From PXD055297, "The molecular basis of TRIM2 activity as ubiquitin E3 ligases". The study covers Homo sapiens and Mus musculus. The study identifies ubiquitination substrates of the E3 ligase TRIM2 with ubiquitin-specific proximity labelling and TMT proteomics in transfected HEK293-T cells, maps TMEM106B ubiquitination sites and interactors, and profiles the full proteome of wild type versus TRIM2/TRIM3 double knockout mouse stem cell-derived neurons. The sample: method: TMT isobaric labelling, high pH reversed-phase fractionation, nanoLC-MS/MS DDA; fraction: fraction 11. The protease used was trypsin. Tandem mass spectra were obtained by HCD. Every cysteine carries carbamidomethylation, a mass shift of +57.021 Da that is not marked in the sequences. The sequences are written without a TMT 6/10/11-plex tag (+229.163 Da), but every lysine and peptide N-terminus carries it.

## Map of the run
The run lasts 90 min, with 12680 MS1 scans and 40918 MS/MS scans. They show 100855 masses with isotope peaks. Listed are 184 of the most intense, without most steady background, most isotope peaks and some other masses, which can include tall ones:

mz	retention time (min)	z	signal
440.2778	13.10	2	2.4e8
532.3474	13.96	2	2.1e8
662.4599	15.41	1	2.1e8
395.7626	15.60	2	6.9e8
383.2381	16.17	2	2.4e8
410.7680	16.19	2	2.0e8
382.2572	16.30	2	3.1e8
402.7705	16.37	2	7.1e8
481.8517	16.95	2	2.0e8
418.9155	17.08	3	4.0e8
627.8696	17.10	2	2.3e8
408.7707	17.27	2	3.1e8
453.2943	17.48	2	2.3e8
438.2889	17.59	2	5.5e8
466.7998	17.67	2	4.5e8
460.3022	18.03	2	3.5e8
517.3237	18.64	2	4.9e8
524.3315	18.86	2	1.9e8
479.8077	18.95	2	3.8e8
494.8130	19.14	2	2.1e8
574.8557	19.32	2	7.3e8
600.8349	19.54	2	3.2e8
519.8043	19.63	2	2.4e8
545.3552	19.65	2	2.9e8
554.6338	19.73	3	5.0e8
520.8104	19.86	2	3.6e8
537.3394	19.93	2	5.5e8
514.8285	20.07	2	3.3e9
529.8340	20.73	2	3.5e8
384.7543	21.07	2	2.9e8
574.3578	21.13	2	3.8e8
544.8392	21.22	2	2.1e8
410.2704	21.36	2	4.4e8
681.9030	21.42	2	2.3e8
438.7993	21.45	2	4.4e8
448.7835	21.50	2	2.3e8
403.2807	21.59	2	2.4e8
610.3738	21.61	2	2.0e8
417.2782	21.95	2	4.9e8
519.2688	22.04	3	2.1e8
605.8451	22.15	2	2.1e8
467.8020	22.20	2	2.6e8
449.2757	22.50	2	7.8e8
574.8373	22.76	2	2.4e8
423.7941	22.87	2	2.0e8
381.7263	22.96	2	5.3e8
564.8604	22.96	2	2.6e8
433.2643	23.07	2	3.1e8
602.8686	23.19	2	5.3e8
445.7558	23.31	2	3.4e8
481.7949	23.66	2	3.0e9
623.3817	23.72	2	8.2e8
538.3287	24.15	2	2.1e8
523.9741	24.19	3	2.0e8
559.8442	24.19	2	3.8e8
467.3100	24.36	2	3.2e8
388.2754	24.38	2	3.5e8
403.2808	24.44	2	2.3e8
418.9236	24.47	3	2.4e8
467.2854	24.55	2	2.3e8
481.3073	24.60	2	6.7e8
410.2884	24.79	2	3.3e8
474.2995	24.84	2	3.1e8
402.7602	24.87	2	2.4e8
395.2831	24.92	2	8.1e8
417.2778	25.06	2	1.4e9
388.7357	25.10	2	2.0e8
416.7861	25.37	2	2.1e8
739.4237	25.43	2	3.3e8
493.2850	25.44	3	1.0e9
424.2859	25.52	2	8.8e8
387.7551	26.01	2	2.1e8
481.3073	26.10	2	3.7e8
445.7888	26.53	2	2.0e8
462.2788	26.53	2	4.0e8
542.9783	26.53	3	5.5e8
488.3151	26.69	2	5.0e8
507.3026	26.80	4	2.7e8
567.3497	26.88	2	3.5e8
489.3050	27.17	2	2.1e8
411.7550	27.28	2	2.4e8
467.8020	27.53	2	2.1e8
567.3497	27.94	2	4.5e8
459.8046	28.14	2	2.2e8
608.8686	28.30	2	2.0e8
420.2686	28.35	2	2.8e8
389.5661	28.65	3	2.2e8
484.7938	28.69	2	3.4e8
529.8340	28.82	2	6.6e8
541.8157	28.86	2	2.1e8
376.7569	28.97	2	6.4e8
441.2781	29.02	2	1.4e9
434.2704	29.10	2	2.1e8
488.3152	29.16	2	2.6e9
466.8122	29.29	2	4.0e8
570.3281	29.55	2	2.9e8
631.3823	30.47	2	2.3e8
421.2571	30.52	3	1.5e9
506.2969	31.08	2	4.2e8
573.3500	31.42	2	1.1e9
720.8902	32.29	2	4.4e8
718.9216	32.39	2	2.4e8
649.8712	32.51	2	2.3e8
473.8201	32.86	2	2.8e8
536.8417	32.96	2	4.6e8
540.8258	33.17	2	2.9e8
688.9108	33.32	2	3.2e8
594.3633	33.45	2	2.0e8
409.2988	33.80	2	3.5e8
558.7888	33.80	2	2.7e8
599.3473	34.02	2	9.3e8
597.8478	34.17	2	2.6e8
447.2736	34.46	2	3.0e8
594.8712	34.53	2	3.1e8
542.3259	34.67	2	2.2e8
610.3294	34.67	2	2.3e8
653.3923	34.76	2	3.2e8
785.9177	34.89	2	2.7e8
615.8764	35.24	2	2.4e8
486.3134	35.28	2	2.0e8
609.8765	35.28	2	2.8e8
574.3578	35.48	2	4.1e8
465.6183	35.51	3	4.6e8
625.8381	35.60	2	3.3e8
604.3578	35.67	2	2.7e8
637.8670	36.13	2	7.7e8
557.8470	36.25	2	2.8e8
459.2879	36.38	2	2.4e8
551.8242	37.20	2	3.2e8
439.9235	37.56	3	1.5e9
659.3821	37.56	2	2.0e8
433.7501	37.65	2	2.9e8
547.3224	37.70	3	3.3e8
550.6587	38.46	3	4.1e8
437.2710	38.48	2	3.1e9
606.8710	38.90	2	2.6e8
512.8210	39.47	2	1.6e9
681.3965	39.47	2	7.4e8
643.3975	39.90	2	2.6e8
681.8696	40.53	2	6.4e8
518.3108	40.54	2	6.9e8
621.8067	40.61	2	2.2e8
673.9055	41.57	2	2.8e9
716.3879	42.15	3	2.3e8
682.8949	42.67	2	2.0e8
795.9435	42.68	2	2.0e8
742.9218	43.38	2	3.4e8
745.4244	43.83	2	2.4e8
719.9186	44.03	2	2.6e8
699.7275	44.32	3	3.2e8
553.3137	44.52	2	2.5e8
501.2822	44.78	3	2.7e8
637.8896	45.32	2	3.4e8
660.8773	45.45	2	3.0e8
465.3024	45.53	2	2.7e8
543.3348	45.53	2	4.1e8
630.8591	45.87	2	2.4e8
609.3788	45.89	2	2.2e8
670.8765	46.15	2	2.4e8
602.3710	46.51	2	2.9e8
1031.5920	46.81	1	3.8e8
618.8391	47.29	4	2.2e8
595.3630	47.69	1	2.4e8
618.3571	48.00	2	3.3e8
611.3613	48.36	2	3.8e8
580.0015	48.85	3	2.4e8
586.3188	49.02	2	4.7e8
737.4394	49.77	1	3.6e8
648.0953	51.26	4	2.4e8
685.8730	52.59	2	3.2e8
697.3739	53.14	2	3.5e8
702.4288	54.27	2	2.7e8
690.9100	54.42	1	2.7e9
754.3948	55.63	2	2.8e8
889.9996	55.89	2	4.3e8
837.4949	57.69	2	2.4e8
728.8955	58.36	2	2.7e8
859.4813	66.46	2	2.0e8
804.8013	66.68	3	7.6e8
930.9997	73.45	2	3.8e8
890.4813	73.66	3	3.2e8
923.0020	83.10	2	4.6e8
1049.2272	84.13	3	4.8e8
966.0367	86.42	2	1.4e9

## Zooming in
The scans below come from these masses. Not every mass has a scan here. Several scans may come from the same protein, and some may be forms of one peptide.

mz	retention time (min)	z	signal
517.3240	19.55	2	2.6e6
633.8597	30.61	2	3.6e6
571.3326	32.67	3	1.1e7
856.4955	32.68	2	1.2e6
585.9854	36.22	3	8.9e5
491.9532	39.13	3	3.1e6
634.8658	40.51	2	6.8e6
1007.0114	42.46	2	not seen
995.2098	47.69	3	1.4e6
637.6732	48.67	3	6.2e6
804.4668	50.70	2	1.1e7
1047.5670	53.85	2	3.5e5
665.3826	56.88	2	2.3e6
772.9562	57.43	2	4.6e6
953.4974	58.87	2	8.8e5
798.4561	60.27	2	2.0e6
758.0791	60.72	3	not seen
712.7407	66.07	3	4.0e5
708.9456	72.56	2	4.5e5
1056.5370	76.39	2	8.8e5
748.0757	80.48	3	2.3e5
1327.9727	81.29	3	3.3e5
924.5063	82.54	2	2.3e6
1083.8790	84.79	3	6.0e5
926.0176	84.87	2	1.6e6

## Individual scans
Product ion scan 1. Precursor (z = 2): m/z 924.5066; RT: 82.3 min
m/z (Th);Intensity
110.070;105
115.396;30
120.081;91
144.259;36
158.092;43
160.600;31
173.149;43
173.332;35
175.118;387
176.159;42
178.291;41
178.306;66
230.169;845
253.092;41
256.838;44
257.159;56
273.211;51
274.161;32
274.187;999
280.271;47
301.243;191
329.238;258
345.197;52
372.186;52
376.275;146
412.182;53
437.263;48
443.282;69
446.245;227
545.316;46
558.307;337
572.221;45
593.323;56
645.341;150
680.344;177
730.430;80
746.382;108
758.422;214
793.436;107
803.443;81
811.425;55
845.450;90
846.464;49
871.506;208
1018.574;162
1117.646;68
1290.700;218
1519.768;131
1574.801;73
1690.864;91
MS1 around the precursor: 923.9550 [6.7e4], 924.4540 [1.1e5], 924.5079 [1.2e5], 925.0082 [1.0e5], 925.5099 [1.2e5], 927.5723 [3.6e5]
Possible peptides:
1. VNDSILFVNEVDVR, 0.99
Annotation:
mz,ion
120.081,Imm-F
158.092,y1-NH3
175.118,y1
230.169,intact tag
257.159,y2-NH3
274.187,y2
301.243,a1
329.238,b1
372.186,y3-NH3
443.282,b2
558.307,b3
645.341,b4
730.430,a5
758.422,b5
871.506,b6
1018.574,b7
1117.646,b8
1290.700,y11
1519.768,y13

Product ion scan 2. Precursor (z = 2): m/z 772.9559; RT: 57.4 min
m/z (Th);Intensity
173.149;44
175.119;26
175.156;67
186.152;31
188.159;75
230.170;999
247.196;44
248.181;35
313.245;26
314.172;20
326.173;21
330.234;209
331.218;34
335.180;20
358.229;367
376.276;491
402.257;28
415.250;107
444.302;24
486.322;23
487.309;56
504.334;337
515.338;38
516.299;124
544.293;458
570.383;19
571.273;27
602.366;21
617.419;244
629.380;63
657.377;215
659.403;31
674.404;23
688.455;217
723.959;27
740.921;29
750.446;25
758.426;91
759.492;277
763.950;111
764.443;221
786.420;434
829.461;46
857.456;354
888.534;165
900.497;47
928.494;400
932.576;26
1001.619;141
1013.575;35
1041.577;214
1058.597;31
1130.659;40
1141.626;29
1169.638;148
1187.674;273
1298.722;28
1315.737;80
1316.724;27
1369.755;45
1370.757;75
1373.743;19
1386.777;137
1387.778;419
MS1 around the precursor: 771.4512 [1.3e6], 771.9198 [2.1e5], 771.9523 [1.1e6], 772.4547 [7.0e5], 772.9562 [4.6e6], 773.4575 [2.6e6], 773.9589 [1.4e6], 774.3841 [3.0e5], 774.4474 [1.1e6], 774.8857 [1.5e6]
Possible peptides:
1. QGELEAALQK, 0.99
Annotation:
mz,ion
230.170,intact tag
314.172,internal-LEA
330.234,a1
358.229,b1
376.276,y1
415.250,b2
486.322,y2-H2O
487.309,y2-NH3
504.334,y2
516.299,a3
544.293,b3
617.419,y3
629.380,a4
657.377,b4
688.455,y4
758.426,a5
759.492,y5
763.950,p-H2O^2+
764.443,p-NH3^2+
786.420,b5
829.461,a6
857.456,b6
888.534,y6
900.497,a7
928.494,b7
1001.619,y7
1041.577,b8
1130.659,y8
1169.638,b9
1187.674,y9

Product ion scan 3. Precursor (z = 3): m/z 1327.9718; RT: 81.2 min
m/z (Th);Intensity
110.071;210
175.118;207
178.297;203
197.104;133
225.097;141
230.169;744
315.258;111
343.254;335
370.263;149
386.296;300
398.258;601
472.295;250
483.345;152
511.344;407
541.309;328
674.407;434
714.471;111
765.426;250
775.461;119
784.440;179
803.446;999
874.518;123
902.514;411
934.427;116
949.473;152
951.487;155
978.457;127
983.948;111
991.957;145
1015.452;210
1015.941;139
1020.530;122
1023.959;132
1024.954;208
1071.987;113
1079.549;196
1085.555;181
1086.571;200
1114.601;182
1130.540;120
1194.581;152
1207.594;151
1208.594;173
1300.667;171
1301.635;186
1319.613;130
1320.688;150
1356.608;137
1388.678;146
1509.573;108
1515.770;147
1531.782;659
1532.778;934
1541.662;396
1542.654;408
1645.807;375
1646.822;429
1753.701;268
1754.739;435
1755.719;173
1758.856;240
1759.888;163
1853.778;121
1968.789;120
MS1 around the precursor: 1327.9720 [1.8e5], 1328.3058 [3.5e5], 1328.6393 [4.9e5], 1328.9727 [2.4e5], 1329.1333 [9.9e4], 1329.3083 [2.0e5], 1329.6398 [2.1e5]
Possible peptides:
1. LETM[Oxidation]QTAESESAM[Oxidation]ESHSLLNPNLQQGEGVLSSFR, 0.90
Annotation:
mz,ion
110.071,Imm-H
175.118,y1
230.169,intact tag
315.258,a1
343.254,b1
472.295,b2
765.426,y7
784.440,b5-CH4SO
949.473,b6
951.487,y9
1020.530,b7
1079.549,y10
1207.594,y11
1208.594,y11 M+1
1301.635,b10-CH4SO
1320.688,y12
1388.678,b11-CH4SO
1531.782,y14
1532.778,y14 M+1
1645.807,y15
1646.822,y15 M+1

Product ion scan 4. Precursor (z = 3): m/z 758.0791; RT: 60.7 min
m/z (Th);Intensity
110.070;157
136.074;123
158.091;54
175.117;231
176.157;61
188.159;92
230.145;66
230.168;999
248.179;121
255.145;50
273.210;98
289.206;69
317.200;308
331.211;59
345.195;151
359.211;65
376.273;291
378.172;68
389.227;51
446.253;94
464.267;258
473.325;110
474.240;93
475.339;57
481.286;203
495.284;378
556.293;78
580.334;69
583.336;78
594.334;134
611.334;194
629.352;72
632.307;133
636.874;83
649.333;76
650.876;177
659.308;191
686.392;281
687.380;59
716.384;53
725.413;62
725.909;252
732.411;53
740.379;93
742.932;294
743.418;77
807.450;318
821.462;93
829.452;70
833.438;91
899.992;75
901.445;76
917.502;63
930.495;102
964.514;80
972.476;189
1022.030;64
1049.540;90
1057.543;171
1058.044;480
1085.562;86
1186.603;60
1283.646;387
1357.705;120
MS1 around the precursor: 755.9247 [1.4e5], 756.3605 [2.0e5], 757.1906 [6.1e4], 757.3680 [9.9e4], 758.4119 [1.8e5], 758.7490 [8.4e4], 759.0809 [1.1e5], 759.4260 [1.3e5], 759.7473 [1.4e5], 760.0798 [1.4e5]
Possible peptides:
1. DESAKPTLALEYTYGR, 0.99
Annotation:
mz,ion
136.074,Imm-Y
158.091,y1-NH3
175.117,y1
230.168,intact tag
317.200,a1
345.195,b1
378.172,y3-NH3
474.240,b2
495.284,b5^2+
594.334,b7^2+
632.307,b4
650.876,b8^2+
659.308,y5
686.392,b9^2+
742.932,b10^2+
807.450,b11^2+
899.992,y14^2+
901.445,y7
930.495,b13-H2O^2+
964.514,y15^2+
972.476,y8
1049.540,b15^2+
1085.562,y9
1186.603,y10
1283.646,y11

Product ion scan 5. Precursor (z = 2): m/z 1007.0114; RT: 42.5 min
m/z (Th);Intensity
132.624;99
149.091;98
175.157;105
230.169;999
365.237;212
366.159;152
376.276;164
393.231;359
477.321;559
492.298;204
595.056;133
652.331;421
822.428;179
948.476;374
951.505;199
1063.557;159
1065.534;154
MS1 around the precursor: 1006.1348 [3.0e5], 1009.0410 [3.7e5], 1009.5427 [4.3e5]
Possible peptides:
1. YVCVAQNPSGDDTK picked at isotope +1, 0.90
2. YVCVAQN[Deamidated]PSGDDTK, 0.10
A deamidated peptide is hard to tell from a heavier isotope of the unmodified one.
Annotation for the first candidate:
mz,ion
230.169,intact tag
365.237,a1
376.276,y1
393.231,b1
477.321,y2
492.298,b2
652.331,b3
822.428,b5
948.476,y7

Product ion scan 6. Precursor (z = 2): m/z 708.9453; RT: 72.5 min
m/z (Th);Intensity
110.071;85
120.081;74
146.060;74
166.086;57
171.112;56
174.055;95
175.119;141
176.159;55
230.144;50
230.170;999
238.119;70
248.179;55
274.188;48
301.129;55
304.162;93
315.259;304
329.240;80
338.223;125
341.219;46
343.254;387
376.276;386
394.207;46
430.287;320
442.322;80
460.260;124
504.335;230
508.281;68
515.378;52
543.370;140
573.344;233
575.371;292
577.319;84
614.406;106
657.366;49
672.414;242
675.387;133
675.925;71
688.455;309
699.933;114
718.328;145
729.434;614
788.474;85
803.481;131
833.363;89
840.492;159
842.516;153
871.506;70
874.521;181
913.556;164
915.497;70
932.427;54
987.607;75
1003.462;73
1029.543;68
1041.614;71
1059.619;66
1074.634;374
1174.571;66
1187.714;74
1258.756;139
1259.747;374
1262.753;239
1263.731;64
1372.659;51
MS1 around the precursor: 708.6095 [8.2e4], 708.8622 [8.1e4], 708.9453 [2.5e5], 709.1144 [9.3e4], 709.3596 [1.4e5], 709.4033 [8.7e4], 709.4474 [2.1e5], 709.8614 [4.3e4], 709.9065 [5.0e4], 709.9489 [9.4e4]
Possible peptides:
1. ISLADIAQK, 0.99
Annotation:
mz,ion
230.170,intact tag
315.259,a1
343.254,b1
376.276,y1
430.287,b2
504.335,y2
515.378,a3
543.370,b3
575.371,y3
614.406,b4
688.455,y4
699.933,p-H2O^2+
729.434,b5
803.481,y5
842.516,b6
874.521,y6
913.556,b7
987.607,y7
1041.614,b8
1074.634,y8

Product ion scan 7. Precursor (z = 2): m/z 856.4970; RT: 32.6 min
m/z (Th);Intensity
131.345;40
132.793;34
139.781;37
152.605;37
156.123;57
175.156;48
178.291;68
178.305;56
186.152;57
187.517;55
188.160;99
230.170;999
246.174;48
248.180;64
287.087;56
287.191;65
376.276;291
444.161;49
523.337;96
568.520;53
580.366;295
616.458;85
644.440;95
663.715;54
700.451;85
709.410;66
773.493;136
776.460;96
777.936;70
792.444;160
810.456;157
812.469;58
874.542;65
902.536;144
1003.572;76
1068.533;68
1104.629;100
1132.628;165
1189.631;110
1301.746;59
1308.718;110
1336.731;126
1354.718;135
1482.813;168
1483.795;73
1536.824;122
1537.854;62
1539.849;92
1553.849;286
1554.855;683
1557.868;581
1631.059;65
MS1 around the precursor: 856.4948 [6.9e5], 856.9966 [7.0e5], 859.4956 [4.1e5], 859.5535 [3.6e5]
Possible peptides:
1. GKEETEGFK, 0.99
Annotation:
mz,ion
230.170,intact tag
287.191,b1
376.276,y1
523.337,y2
580.366,y3
616.458,a2
644.440,b2
709.410,y4
773.493,b3
792.444,y5-H2O
810.456,y5
874.542,a4
902.536,b4
1003.572,b5
1068.533,y7
1104.629,a6
1132.628,b6
1189.631,b7
1308.718,a8
1336.731,b8

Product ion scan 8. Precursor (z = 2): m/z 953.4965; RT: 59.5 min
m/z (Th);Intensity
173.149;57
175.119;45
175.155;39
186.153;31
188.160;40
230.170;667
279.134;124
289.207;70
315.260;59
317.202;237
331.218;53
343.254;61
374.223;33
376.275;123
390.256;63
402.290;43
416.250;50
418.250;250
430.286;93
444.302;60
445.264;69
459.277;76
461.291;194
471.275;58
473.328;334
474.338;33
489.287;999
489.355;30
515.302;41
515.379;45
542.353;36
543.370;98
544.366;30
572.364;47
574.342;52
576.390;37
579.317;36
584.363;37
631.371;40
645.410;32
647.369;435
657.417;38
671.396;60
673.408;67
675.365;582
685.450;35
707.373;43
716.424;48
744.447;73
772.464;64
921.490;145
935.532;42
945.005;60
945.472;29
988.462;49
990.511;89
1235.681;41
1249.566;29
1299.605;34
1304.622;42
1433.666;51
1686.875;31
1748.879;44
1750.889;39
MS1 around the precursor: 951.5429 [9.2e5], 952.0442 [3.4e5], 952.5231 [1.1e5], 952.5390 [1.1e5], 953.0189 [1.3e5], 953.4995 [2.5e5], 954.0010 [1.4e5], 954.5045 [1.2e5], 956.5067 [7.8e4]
Possible peptides:
1. SILNSMDAENEPK, 0.90
Annotation:
mz,ion
230.170,intact tag
289.207,a1
317.202,b1
376.275,y1
402.290,a2
430.286,b2
473.328,y2
515.379,a3
543.370,b3
584.363,y3-H2O
657.417,b4
744.447,b5
990.511,b7
1304.622,b10
1433.666,b11

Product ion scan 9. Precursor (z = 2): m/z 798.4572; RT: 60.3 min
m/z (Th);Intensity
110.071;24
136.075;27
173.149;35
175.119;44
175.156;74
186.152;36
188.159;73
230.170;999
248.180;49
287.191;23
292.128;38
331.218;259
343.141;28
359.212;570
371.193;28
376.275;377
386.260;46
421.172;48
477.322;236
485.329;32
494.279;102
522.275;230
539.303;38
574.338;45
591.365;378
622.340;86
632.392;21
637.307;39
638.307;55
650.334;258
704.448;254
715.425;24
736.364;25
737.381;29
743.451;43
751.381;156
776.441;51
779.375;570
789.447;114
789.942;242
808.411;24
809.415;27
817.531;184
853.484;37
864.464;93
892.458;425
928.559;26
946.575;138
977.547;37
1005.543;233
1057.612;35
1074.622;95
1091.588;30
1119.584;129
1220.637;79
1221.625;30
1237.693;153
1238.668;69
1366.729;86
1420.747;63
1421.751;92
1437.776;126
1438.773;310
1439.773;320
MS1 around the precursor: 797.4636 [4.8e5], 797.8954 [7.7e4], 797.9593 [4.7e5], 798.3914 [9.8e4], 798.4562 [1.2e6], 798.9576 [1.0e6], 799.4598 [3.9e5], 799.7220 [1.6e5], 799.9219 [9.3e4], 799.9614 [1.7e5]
Possible peptides:
1. EYQELLNTK, 0.99
Annotation:
mz,ion
136.075,Imm-Y
230.170,intact tag
292.128,internal-YQ
331.218,a1
359.212,b1
371.193,internal-QEL
376.275,y1
421.172,internal-YQE
477.322,y2
494.279,a2
522.275,b2
574.338,y3-NH3
591.365,y3
622.340,a3
650.334,b3
704.448,y4
751.381,a4
779.375,b4
789.447,p-H2O^2+
789.942,p-NH3^2+
817.531,y5
864.464,a5
892.458,b5
928.559,y6-H2O
946.575,y6
977.547,a6
1005.543,b6
1057.612,y7-NH3
1091.588,a7
1119.584,b7
1220.637,b8
1237.693,y8

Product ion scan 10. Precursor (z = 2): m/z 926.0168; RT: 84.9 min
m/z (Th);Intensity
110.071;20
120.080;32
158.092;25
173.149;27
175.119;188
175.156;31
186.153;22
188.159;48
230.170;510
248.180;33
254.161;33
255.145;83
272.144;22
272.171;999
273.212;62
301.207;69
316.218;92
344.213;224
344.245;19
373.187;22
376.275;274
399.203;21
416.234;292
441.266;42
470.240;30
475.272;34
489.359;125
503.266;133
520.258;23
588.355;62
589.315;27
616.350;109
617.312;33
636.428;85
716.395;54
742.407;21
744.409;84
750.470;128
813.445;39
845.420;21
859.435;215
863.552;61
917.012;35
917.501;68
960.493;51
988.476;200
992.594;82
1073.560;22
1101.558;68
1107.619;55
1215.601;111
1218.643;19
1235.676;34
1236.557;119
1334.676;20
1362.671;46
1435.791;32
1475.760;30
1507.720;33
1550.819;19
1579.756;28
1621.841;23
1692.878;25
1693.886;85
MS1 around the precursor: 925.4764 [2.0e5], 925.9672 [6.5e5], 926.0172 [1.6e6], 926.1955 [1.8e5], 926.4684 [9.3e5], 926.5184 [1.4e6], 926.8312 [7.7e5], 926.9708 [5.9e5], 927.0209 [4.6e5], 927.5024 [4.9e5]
Possible peptides:
1. ADSLQDEINFLK, 0.99
Annotation:
mz,ion
120.080,Imm-F
230.170,intact tag
273.212,a1
301.207,b1
376.275,y1
416.234,b2
475.272,a3
489.359,y2
503.266,b3
588.355,a4
616.350,b4
636.428,y3
744.409,b5
750.470,y4
859.435,b6
863.552,y5
917.012,p-H2O^2+
917.501,p-NH3^2+
988.476,b7
992.594,y6
1073.560,a8
1101.558,b8
1107.619,y7
1215.601,b9
1218.643,y8-NH3
1235.676,y8
1334.676,a10
1362.671,b10
1435.791,y10
1475.760,b11
1550.819,y11
Looks chimeric with: NPPGFAFVEFEDPR (2+, m/z 925.97): y1 175.119, y2 272.171, b2 441.266, b5 742.407, b6 813.445, y13 1507.720, b12 1579.756

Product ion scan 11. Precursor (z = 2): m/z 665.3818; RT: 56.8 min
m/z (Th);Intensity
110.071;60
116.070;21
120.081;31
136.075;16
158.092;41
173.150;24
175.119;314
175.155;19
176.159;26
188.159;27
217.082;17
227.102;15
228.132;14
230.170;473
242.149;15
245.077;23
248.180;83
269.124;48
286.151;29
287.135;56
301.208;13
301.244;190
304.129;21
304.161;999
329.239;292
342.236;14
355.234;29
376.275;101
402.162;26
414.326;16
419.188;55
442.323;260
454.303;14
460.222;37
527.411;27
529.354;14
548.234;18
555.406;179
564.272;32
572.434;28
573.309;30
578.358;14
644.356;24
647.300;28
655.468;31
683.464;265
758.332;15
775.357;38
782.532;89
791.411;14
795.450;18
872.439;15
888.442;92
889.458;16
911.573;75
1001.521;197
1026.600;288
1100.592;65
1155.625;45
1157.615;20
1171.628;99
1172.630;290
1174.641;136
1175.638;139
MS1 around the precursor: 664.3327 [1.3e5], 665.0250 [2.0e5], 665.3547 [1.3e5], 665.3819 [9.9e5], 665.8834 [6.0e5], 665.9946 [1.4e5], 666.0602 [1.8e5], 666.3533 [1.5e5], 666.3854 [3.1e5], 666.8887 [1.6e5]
Possible peptides:
1. VINLIEDER, 0.70
2. other, 0.30
Annotation:
mz,ion
158.092,y1-NH3
175.119,y1
217.082,internal-ED-CO
228.132,internal-IN
230.170,intact tag
245.077,internal-ED
286.151,y2-H2O
287.135,y2-NH3
301.244,a1
304.161,y2
329.239,b1
402.162,y3-NH3
414.326,a2
419.188,y3
442.323,b2
454.303,internal-INLI
548.234,y4
782.532,b5
888.442,y7
911.573,b6
1001.521,y8
1026.600,b7

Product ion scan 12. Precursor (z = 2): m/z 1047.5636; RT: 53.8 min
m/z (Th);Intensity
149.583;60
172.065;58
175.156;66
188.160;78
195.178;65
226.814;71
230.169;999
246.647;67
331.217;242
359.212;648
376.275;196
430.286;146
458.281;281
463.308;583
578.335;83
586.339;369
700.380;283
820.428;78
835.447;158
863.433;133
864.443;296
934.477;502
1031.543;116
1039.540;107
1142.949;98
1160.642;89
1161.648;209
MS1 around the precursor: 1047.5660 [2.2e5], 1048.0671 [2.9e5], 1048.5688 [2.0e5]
Possible peptides:
1. EVQNYAILNQNDSK, 0.99
Annotation:
mz,ion
230.169,intact tag
331.217,a1
359.212,b1
376.275,y1
430.286,a2
458.281,b2
463.308,y2
578.335,y3
586.339,b3
700.380,b4
820.428,y5
835.447,a5
863.433,b5
934.477,b6
1160.642,b8

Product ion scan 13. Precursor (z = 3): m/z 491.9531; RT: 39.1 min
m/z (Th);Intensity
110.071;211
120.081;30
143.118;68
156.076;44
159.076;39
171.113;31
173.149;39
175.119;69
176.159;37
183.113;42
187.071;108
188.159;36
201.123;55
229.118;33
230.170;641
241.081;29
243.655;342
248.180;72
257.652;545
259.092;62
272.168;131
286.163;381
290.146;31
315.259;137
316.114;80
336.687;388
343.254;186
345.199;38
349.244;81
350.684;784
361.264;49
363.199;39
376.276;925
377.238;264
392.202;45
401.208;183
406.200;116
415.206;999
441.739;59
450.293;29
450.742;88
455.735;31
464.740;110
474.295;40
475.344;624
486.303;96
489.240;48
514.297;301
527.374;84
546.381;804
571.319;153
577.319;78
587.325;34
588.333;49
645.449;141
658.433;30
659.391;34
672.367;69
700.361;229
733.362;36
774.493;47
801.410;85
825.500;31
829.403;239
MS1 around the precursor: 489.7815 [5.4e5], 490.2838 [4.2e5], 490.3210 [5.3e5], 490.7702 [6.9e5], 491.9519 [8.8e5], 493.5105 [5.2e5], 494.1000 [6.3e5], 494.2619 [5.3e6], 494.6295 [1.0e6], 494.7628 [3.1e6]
Possible peptides:
1. FHGEEVAVK, 0.99
Annotation:
mz,ion
110.071,Imm-H
120.081,Imm-F
143.118,internal-VA-CO
159.076,internal-GE-CO
171.113,internal-VA
187.071,internal-GE
201.123,internal-EV-CO
229.118,internal-EV
230.170,intact tag
241.081,internal-EE-H2O
257.652,b2^2+
259.092,internal-EE
286.163,b3^2+
316.114,internal-GEE
349.244,a1
350.684,b4^2+
376.276,y1
377.238,b1
406.200,b5-H2O^2+
415.206,b5^2+
455.735,b6-H2O^2+
464.740,b6^2+
475.344,y2
486.303,a2
514.297,b2
546.381,y3
571.319,b3
645.449,y4
672.367,a4
700.361,b4
774.493,y5
801.410,a5
829.403,b5

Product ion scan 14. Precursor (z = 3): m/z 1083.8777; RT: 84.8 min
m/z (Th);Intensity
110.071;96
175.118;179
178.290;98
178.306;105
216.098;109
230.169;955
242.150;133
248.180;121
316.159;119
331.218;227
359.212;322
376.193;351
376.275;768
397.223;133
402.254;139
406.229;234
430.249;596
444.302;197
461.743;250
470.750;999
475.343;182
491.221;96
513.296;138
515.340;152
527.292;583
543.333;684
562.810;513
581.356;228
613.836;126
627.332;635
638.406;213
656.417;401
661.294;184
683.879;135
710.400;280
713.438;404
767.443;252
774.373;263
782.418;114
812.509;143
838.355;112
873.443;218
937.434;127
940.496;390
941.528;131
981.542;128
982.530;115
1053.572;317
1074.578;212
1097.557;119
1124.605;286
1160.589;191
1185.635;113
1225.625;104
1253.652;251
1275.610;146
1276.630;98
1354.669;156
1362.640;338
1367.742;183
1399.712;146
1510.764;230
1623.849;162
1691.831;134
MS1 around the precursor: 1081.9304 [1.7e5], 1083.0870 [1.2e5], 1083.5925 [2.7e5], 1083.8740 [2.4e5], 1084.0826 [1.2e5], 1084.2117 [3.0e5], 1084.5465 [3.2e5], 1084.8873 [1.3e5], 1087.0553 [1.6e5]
Possible peptides:
1. TLHETELAELQSQISDTSVVLSM[Oxidation]DNSR picked at isotope +1, 0.98
Annotation:
mz,ion
110.071,Imm-H
175.118,y1
216.098,internal-QS
230.169,intact tag
242.150,internal-LQ
331.218,b1
376.193,y3
397.223,b5-H2O^2+
406.229,b5^2+
444.302,b2
461.743,b6-H2O^2+
470.750,b6^2+
491.221,y4
527.292,b7^2+
562.810,b8^2+
581.356,b3
627.332,b9^2+
661.294,y12-H2O^2+
683.879,b10^2+
710.400,b4
774.373,y7-CH4SO
782.418,b12-H2O^2+
873.443,y8-CH4SO
937.434,y8
940.496,b6
1053.572,b7
1124.605,b8
1160.589,y11-CH4SO
1253.652,b9
1275.610,y12-CH4SO
1362.640,y13-CH4SO

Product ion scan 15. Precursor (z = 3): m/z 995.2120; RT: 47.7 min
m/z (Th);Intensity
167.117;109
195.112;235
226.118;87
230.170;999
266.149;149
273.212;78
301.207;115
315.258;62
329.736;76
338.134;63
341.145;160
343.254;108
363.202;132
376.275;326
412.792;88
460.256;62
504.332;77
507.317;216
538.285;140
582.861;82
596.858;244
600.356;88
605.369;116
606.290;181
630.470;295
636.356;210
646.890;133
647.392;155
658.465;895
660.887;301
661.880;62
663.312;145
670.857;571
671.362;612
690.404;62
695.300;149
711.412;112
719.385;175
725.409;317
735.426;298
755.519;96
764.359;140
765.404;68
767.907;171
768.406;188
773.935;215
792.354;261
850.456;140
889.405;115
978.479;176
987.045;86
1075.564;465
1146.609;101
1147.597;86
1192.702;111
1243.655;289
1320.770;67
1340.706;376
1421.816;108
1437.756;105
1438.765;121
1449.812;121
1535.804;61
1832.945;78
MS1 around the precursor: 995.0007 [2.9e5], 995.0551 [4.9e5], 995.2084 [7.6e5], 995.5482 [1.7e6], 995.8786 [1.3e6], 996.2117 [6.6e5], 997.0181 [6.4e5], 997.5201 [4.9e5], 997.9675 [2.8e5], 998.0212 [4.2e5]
Possible peptides:
1. AKPPPGGEQEPPPPAPQDVEMK, 0.99
Annotation:
mz,ion
167.117,internal-PP-CO
195.112,internal-PP
226.118,internal-PQ
230.170,intact tag
266.149,internal-PPA
273.212,a1
301.207,b1
329.736,b2^2+
341.145,internal-PQD
363.202,internal-PPPA
376.275,y1
460.256,internal-PPPPA
507.317,y2
538.285,y7^2+
596.858,b8^2+
606.290,internal-PPAPQD
630.470,a2
636.356,y3
658.465,b2
660.887,b9^2+
670.857,y10^2+
671.362,y10^2+ M+1
719.385,y11^2+
725.409,b10^2+
735.426,y4
755.519,b3
767.907,y12^2+
768.406,y12^2+ M+1
773.935,b11^2+
850.456,y5
1075.564,y7
1146.609,y8
1192.702,b8
1243.655,y9
1320.770,b9
1340.706,y10
1421.816,a10
1437.756,y11
1438.765,y11 M+1
1449.812,b10

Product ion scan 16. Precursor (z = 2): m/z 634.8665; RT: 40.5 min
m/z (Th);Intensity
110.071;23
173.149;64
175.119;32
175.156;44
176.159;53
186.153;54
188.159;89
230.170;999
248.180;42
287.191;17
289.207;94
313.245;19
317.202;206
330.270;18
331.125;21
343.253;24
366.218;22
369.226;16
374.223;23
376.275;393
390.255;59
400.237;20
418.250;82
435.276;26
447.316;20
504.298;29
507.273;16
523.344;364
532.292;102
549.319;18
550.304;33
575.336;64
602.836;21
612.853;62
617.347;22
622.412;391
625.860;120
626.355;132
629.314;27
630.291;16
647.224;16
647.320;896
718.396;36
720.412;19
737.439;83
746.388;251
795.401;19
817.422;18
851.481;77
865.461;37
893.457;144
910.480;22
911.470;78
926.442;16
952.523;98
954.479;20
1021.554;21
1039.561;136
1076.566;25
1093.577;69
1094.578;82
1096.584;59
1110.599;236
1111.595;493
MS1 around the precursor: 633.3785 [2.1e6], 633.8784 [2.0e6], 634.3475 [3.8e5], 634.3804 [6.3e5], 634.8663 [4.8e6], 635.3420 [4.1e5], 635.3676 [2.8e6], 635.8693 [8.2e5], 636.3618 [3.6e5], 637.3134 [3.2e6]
Possible peptides:
1. STNDVFK, 0.99
Annotation:
mz,ion
230.170,intact tag
289.207,a1
317.202,b1
331.125,internal-TND
369.226,y4^2+
376.275,y1
390.255,a2
400.237,b2-H2O
418.250,b2
504.298,a3
523.344,y2
532.292,b3
622.412,y3
625.860,p-H2O^2+
626.355,p-NH3^2+
629.314,b4-H2O
630.291,b4-NH3
647.320,b4
718.396,a5
720.412,y4-NH3
737.439,y4
746.388,b5
851.481,y5
865.461,a6
893.457,b6
952.523,y6

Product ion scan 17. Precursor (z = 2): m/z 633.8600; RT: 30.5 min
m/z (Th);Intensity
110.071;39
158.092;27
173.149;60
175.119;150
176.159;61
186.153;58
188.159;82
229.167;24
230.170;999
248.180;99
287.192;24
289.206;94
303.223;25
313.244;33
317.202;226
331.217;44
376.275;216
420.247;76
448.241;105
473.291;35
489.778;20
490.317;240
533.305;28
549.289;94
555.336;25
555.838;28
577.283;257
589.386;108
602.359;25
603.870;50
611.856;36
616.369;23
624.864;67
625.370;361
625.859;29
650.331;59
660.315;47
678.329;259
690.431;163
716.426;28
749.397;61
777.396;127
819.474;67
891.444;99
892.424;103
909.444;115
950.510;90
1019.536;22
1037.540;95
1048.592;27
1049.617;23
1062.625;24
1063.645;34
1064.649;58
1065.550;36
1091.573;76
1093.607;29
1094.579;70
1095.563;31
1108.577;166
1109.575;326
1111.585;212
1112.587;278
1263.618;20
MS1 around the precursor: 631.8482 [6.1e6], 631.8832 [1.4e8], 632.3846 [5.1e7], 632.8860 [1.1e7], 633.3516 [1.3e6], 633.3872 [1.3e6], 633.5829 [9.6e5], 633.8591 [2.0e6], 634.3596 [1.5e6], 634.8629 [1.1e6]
Possible peptides:
1. SMETVNK, 0.99
Annotation:
mz,ion
230.170,intact tag
289.206,a1
317.202,b1
376.275,y1
420.247,a2
448.241,b2
473.291,y2-NH3
490.317,y2
549.289,a3
577.283,b3
589.386,y3
650.331,a4
660.315,b4-H2O
678.329,b4
690.431,y4
777.396,b5
819.474,y5
891.444,b6
950.510,y6

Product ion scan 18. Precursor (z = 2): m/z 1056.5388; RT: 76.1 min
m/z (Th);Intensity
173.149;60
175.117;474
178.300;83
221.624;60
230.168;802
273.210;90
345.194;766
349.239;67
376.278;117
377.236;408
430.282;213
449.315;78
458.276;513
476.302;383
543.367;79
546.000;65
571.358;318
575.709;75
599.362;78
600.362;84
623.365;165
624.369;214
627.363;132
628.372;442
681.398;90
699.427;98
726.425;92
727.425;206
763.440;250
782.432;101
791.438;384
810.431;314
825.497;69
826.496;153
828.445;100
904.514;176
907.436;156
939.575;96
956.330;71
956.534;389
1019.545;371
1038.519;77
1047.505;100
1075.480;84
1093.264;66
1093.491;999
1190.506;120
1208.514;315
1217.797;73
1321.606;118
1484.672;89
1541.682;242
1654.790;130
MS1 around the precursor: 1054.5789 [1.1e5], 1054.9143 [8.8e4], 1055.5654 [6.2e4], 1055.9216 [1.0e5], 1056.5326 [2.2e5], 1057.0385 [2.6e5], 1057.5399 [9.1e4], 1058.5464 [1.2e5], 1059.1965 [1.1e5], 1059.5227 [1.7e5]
Possible peptides:
1. DLLGYLN[Deamidated]GEASTSASIDR, 0.90
Annotation:
mz,ion
175.117,y1
230.168,intact tag
345.194,b1
430.282,a2
458.276,b2
543.367,a3
571.358,b3
628.372,b4
763.440,a5
791.438,b5
904.514,b6
907.436,y9
1019.545,b7
1047.505,p-H2O^2+
1075.480,y11-H2O
1093.491,y11
1190.506,y12-H2O
1208.514,y12
1321.606,y13
1484.672,y14
1541.682,y15
1654.790,y16

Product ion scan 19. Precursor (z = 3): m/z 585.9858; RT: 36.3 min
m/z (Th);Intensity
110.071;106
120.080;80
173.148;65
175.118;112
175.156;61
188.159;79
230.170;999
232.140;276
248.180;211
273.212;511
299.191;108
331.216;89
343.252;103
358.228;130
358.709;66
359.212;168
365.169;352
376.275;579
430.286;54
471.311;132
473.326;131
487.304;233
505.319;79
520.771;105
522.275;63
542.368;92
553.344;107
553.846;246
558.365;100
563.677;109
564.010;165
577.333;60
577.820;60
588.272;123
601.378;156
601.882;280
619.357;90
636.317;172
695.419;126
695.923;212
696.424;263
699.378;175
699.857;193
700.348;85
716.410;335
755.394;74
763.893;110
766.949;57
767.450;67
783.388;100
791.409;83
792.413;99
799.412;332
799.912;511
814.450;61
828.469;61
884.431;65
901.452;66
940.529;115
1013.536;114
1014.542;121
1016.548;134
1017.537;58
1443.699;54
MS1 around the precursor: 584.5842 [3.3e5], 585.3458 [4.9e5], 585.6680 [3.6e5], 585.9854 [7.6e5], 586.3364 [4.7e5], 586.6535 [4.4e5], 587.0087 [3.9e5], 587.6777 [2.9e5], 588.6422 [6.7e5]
Possible peptides:
1. EYNFTRPNEK, 0.99
Annotation:
mz,ion
120.080,Imm-F
230.170,intact tag
331.216,a1
358.709,y4^2+
359.212,b1
376.275,y1
487.304,y2-H2O
505.319,y2
520.771,b6^2+
522.275,b2
619.357,y3
636.317,b3
699.378,y9^2+
716.410,y4
755.394,a4
783.388,b4
884.431,b5

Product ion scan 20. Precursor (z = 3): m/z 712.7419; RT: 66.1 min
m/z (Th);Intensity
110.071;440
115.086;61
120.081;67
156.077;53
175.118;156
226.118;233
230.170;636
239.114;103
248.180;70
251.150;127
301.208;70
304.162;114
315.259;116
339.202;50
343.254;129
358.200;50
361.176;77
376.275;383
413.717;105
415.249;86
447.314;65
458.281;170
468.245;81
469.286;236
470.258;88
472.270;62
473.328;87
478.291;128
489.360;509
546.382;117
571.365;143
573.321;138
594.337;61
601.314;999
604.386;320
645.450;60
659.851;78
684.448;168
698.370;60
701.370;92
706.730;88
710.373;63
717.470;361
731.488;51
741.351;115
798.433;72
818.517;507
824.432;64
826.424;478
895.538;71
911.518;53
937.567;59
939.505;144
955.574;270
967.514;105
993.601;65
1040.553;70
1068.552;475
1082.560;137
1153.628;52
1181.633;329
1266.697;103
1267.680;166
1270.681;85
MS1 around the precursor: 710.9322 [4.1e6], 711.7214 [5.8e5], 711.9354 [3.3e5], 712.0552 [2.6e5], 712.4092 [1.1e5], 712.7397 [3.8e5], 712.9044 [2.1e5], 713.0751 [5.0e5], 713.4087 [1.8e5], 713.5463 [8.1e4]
Possible peptides:
1. GQGEPQLELHTLDLK, 0.99
Annotation:
mz,ion
110.071,Imm-H
226.118,internal-PQ
230.170,intact tag
239.114,internal-HT
251.150,internal-LH
339.202,internal-PQL
376.275,y1
415.249,b2
468.245,internal-EPQL
469.286,y6-H2O^2+
472.270,b3
478.291,y6^2+
489.360,y2
573.321,a4
601.314,b4
604.386,y3
659.851,b10^2+
698.370,b5
701.370,b11-H2O^2+
706.730,p-H2O^3+
710.373,b11^2+
717.470,y4
798.433,a6
818.517,y5
824.432,b13^2+
826.424,b6
911.518,a7
937.567,y6-H2O
939.505,b7
955.574,y6
1040.553,a8
1068.552,b8
1181.633,b9

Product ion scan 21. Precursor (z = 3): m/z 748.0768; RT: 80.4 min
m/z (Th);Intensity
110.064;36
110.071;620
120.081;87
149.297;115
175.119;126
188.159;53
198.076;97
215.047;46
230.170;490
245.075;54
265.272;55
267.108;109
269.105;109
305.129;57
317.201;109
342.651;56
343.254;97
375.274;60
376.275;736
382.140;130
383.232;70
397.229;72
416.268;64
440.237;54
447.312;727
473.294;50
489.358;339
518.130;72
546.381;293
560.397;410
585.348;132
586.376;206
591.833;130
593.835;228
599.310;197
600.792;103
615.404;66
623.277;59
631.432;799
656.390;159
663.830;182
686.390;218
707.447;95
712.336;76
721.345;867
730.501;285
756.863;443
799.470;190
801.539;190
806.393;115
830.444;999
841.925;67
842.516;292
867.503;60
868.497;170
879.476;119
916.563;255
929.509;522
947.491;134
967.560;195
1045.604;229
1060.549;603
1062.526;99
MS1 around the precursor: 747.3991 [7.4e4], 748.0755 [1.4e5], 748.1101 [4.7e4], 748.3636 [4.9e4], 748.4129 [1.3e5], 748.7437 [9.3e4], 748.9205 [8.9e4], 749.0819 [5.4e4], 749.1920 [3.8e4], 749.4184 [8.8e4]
Possible peptides:
1. SVGLEDVMHEDAVAALK, 0.99
Annotation:
mz,ion
110.071,Imm-H
230.170,intact tag
245.075,internal-ED
267.108,internal-HE
269.105,internal-MH
317.201,b1
376.275,y1
416.268,b2
473.294,b3
489.358,y2
560.397,y3
586.376,b4
591.833,y9^2+
599.310,b9^2+
631.432,y4
663.830,b10^2+
712.336,b11-H2O^2+
721.345,b11^2+
730.501,y5
756.863,b12^2+
801.539,y6
806.393,b13^2+
830.444,b6
841.925,b14^2+
916.563,y7
929.509,b7
1045.604,y8
1060.549,b8

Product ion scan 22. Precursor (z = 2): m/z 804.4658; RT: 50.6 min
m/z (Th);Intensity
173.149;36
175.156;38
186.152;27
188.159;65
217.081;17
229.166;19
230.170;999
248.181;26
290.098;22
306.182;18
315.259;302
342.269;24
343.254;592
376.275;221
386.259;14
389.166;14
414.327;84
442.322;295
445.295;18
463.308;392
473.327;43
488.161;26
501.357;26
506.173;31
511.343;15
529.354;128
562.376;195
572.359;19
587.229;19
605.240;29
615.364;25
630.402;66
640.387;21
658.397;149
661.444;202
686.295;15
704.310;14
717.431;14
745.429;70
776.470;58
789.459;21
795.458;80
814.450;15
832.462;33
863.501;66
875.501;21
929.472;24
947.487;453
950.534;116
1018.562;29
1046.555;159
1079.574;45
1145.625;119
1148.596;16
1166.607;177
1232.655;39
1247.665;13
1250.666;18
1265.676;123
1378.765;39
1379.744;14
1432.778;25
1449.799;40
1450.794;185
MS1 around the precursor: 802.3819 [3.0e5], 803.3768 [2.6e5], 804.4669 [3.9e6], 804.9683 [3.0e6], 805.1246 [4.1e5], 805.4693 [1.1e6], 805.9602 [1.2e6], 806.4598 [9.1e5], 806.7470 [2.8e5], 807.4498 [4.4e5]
Possible peptides:
1. LVSESSDVVSK, 0.99
Annotation:
mz,ion
217.081,internal-SE
230.170,intact tag
290.098,internal-SSD
315.259,a1
343.254,b1
376.275,y1
389.166,internal-SSDV
414.327,a2
442.322,b2
445.295,y2-H2O
463.308,y2
501.357,a3
511.343,b3-H2O
529.354,b3
562.376,y3
630.402,a4
640.387,b4-H2O
658.397,b4
661.444,y4
717.431,a5
745.429,b5
776.470,y5
795.458,p-H2O^2+
814.450,b6-H2O
832.462,b6
863.501,y6
929.472,b7-H2O
947.487,b7
950.534,y7
1018.562,a8
1046.555,b8
1079.574,y8
1145.625,b9
1148.596,y9-H2O
1166.607,y9
1232.655,b10
1247.665,y10-H2O
1265.676,y10

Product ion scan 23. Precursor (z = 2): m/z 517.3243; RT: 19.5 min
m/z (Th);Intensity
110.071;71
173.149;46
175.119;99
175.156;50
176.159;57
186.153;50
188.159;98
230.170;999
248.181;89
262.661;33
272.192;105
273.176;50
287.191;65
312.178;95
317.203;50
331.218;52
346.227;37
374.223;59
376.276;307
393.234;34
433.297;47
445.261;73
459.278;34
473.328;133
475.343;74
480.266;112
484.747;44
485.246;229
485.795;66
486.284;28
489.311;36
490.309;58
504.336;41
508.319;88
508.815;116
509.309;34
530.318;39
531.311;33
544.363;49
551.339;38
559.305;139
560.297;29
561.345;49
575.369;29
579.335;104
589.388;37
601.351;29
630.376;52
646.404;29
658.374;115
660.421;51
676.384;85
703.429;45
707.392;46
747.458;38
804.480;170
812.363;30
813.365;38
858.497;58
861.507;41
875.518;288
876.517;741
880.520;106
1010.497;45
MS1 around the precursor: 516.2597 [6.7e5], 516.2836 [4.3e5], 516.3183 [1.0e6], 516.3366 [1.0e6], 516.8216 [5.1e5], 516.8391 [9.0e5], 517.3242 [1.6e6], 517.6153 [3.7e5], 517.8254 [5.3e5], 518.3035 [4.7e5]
Possible peptides:
1. TGAAAGK, 0.99
Annotation:
mz,ion
230.170,intact tag
331.218,b1
376.276,y1
433.297,y2
459.278,b3
504.336,y3
508.319,p-H2O^2+
508.815,p-NH3^2+
530.318,b4
575.369,y4
601.351,b5
630.376,a6
646.404,y5
658.374,b6
703.429,y6

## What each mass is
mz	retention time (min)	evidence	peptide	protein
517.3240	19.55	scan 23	TGAAAGK	H1-3
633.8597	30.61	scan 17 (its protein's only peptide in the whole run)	SMETVNK	L1cam (rests on one peptide)
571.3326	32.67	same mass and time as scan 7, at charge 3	GKEETEGFK	Cdc73
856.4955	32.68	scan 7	GKEETEGFK	Cdc73
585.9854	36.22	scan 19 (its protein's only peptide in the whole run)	EYNFTRPNEK	Kctd20 (rests on one peptide)
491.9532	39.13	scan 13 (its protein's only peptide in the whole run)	FHGEEVAVK	Map3k12 (rests on one peptide)
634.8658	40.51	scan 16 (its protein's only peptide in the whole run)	STNDVFK	Tex30 (rests on one peptide)
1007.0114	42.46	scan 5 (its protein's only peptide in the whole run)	YVCVAQNPSGDDTK picked at isotope +1	Igsf10 (rests on one peptide)
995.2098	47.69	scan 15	AKPPPGGEQEPPPPAPQDVEMK	Psmd3
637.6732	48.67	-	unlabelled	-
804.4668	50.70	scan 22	LVSESSDVVSK	Krt8 (or a close relative)
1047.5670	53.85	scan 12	EVQNYAILNQNDSK	Gfm1
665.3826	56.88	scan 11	VINLIEDER (uncertain)	-
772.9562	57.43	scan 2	QGELEAALQK	Krt7 (or a close relative)
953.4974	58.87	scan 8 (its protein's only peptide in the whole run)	SILNSMDAENEPK	Ube3b (rests on one peptide)
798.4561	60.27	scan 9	EYQELLNTK	Krt7 (or a close relative)
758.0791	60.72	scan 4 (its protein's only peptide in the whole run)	DESAKPTLALEYTYGR	Dync2li1 (rests on one peptide)
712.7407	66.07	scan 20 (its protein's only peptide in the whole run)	GQGEPQLELHTLDLK	Lefty1 (or a close relative) (rests on one peptide)
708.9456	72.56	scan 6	ISLADIAQK	Psmd3
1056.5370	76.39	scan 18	DLLGYLN[Deamidated]GEASTSASIDR	Cdc73
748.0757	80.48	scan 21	SVGLEDVMHEDAVAALK	Dlg4
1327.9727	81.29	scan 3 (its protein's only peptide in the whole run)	LETM[Oxidation]QTAESESAM[Oxidation]ESHSLLNPNLQQGEGVLSSFR	Ankrd46 (rests on one peptide)
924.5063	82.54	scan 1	VNDSILFVNEVDVR	Dlg4
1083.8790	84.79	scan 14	TLHETELAELQSQISDTSVVLSM[Oxidation]DNSR picked at isotope +1	Krt7 (or a close relative)
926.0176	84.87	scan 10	ADSLQDEINFLK	Krt7 (or a close relative)

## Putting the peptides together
- Scans 1 and 21: 2 peptides of Disks large homolog 4 (Dlg4, Q62108). These scans cover residues 113-126 and 217-233 of its 724 residues.
- Scans 2, 9, 10 and 14: 4 peptides of Keratin, type II cytoskeletal 7 (Krt7, Q9DCV7). These scans cover residues 209-247, 348-357 and 368-376 of its 457 residues.
- Scans 6 and 15: 2 peptides of 26S proteasome non-ATPase regulatory subunit 3 (Psmd3, P14685). These scans cover residues 15-36 and 413-421 of its 530 residues.
- Scans 7 and 18: 2 peptides of Parafibromin (Cdc73, Q8JZM7). These scans cover residues 93-110 and 300-308 of its 531 residues.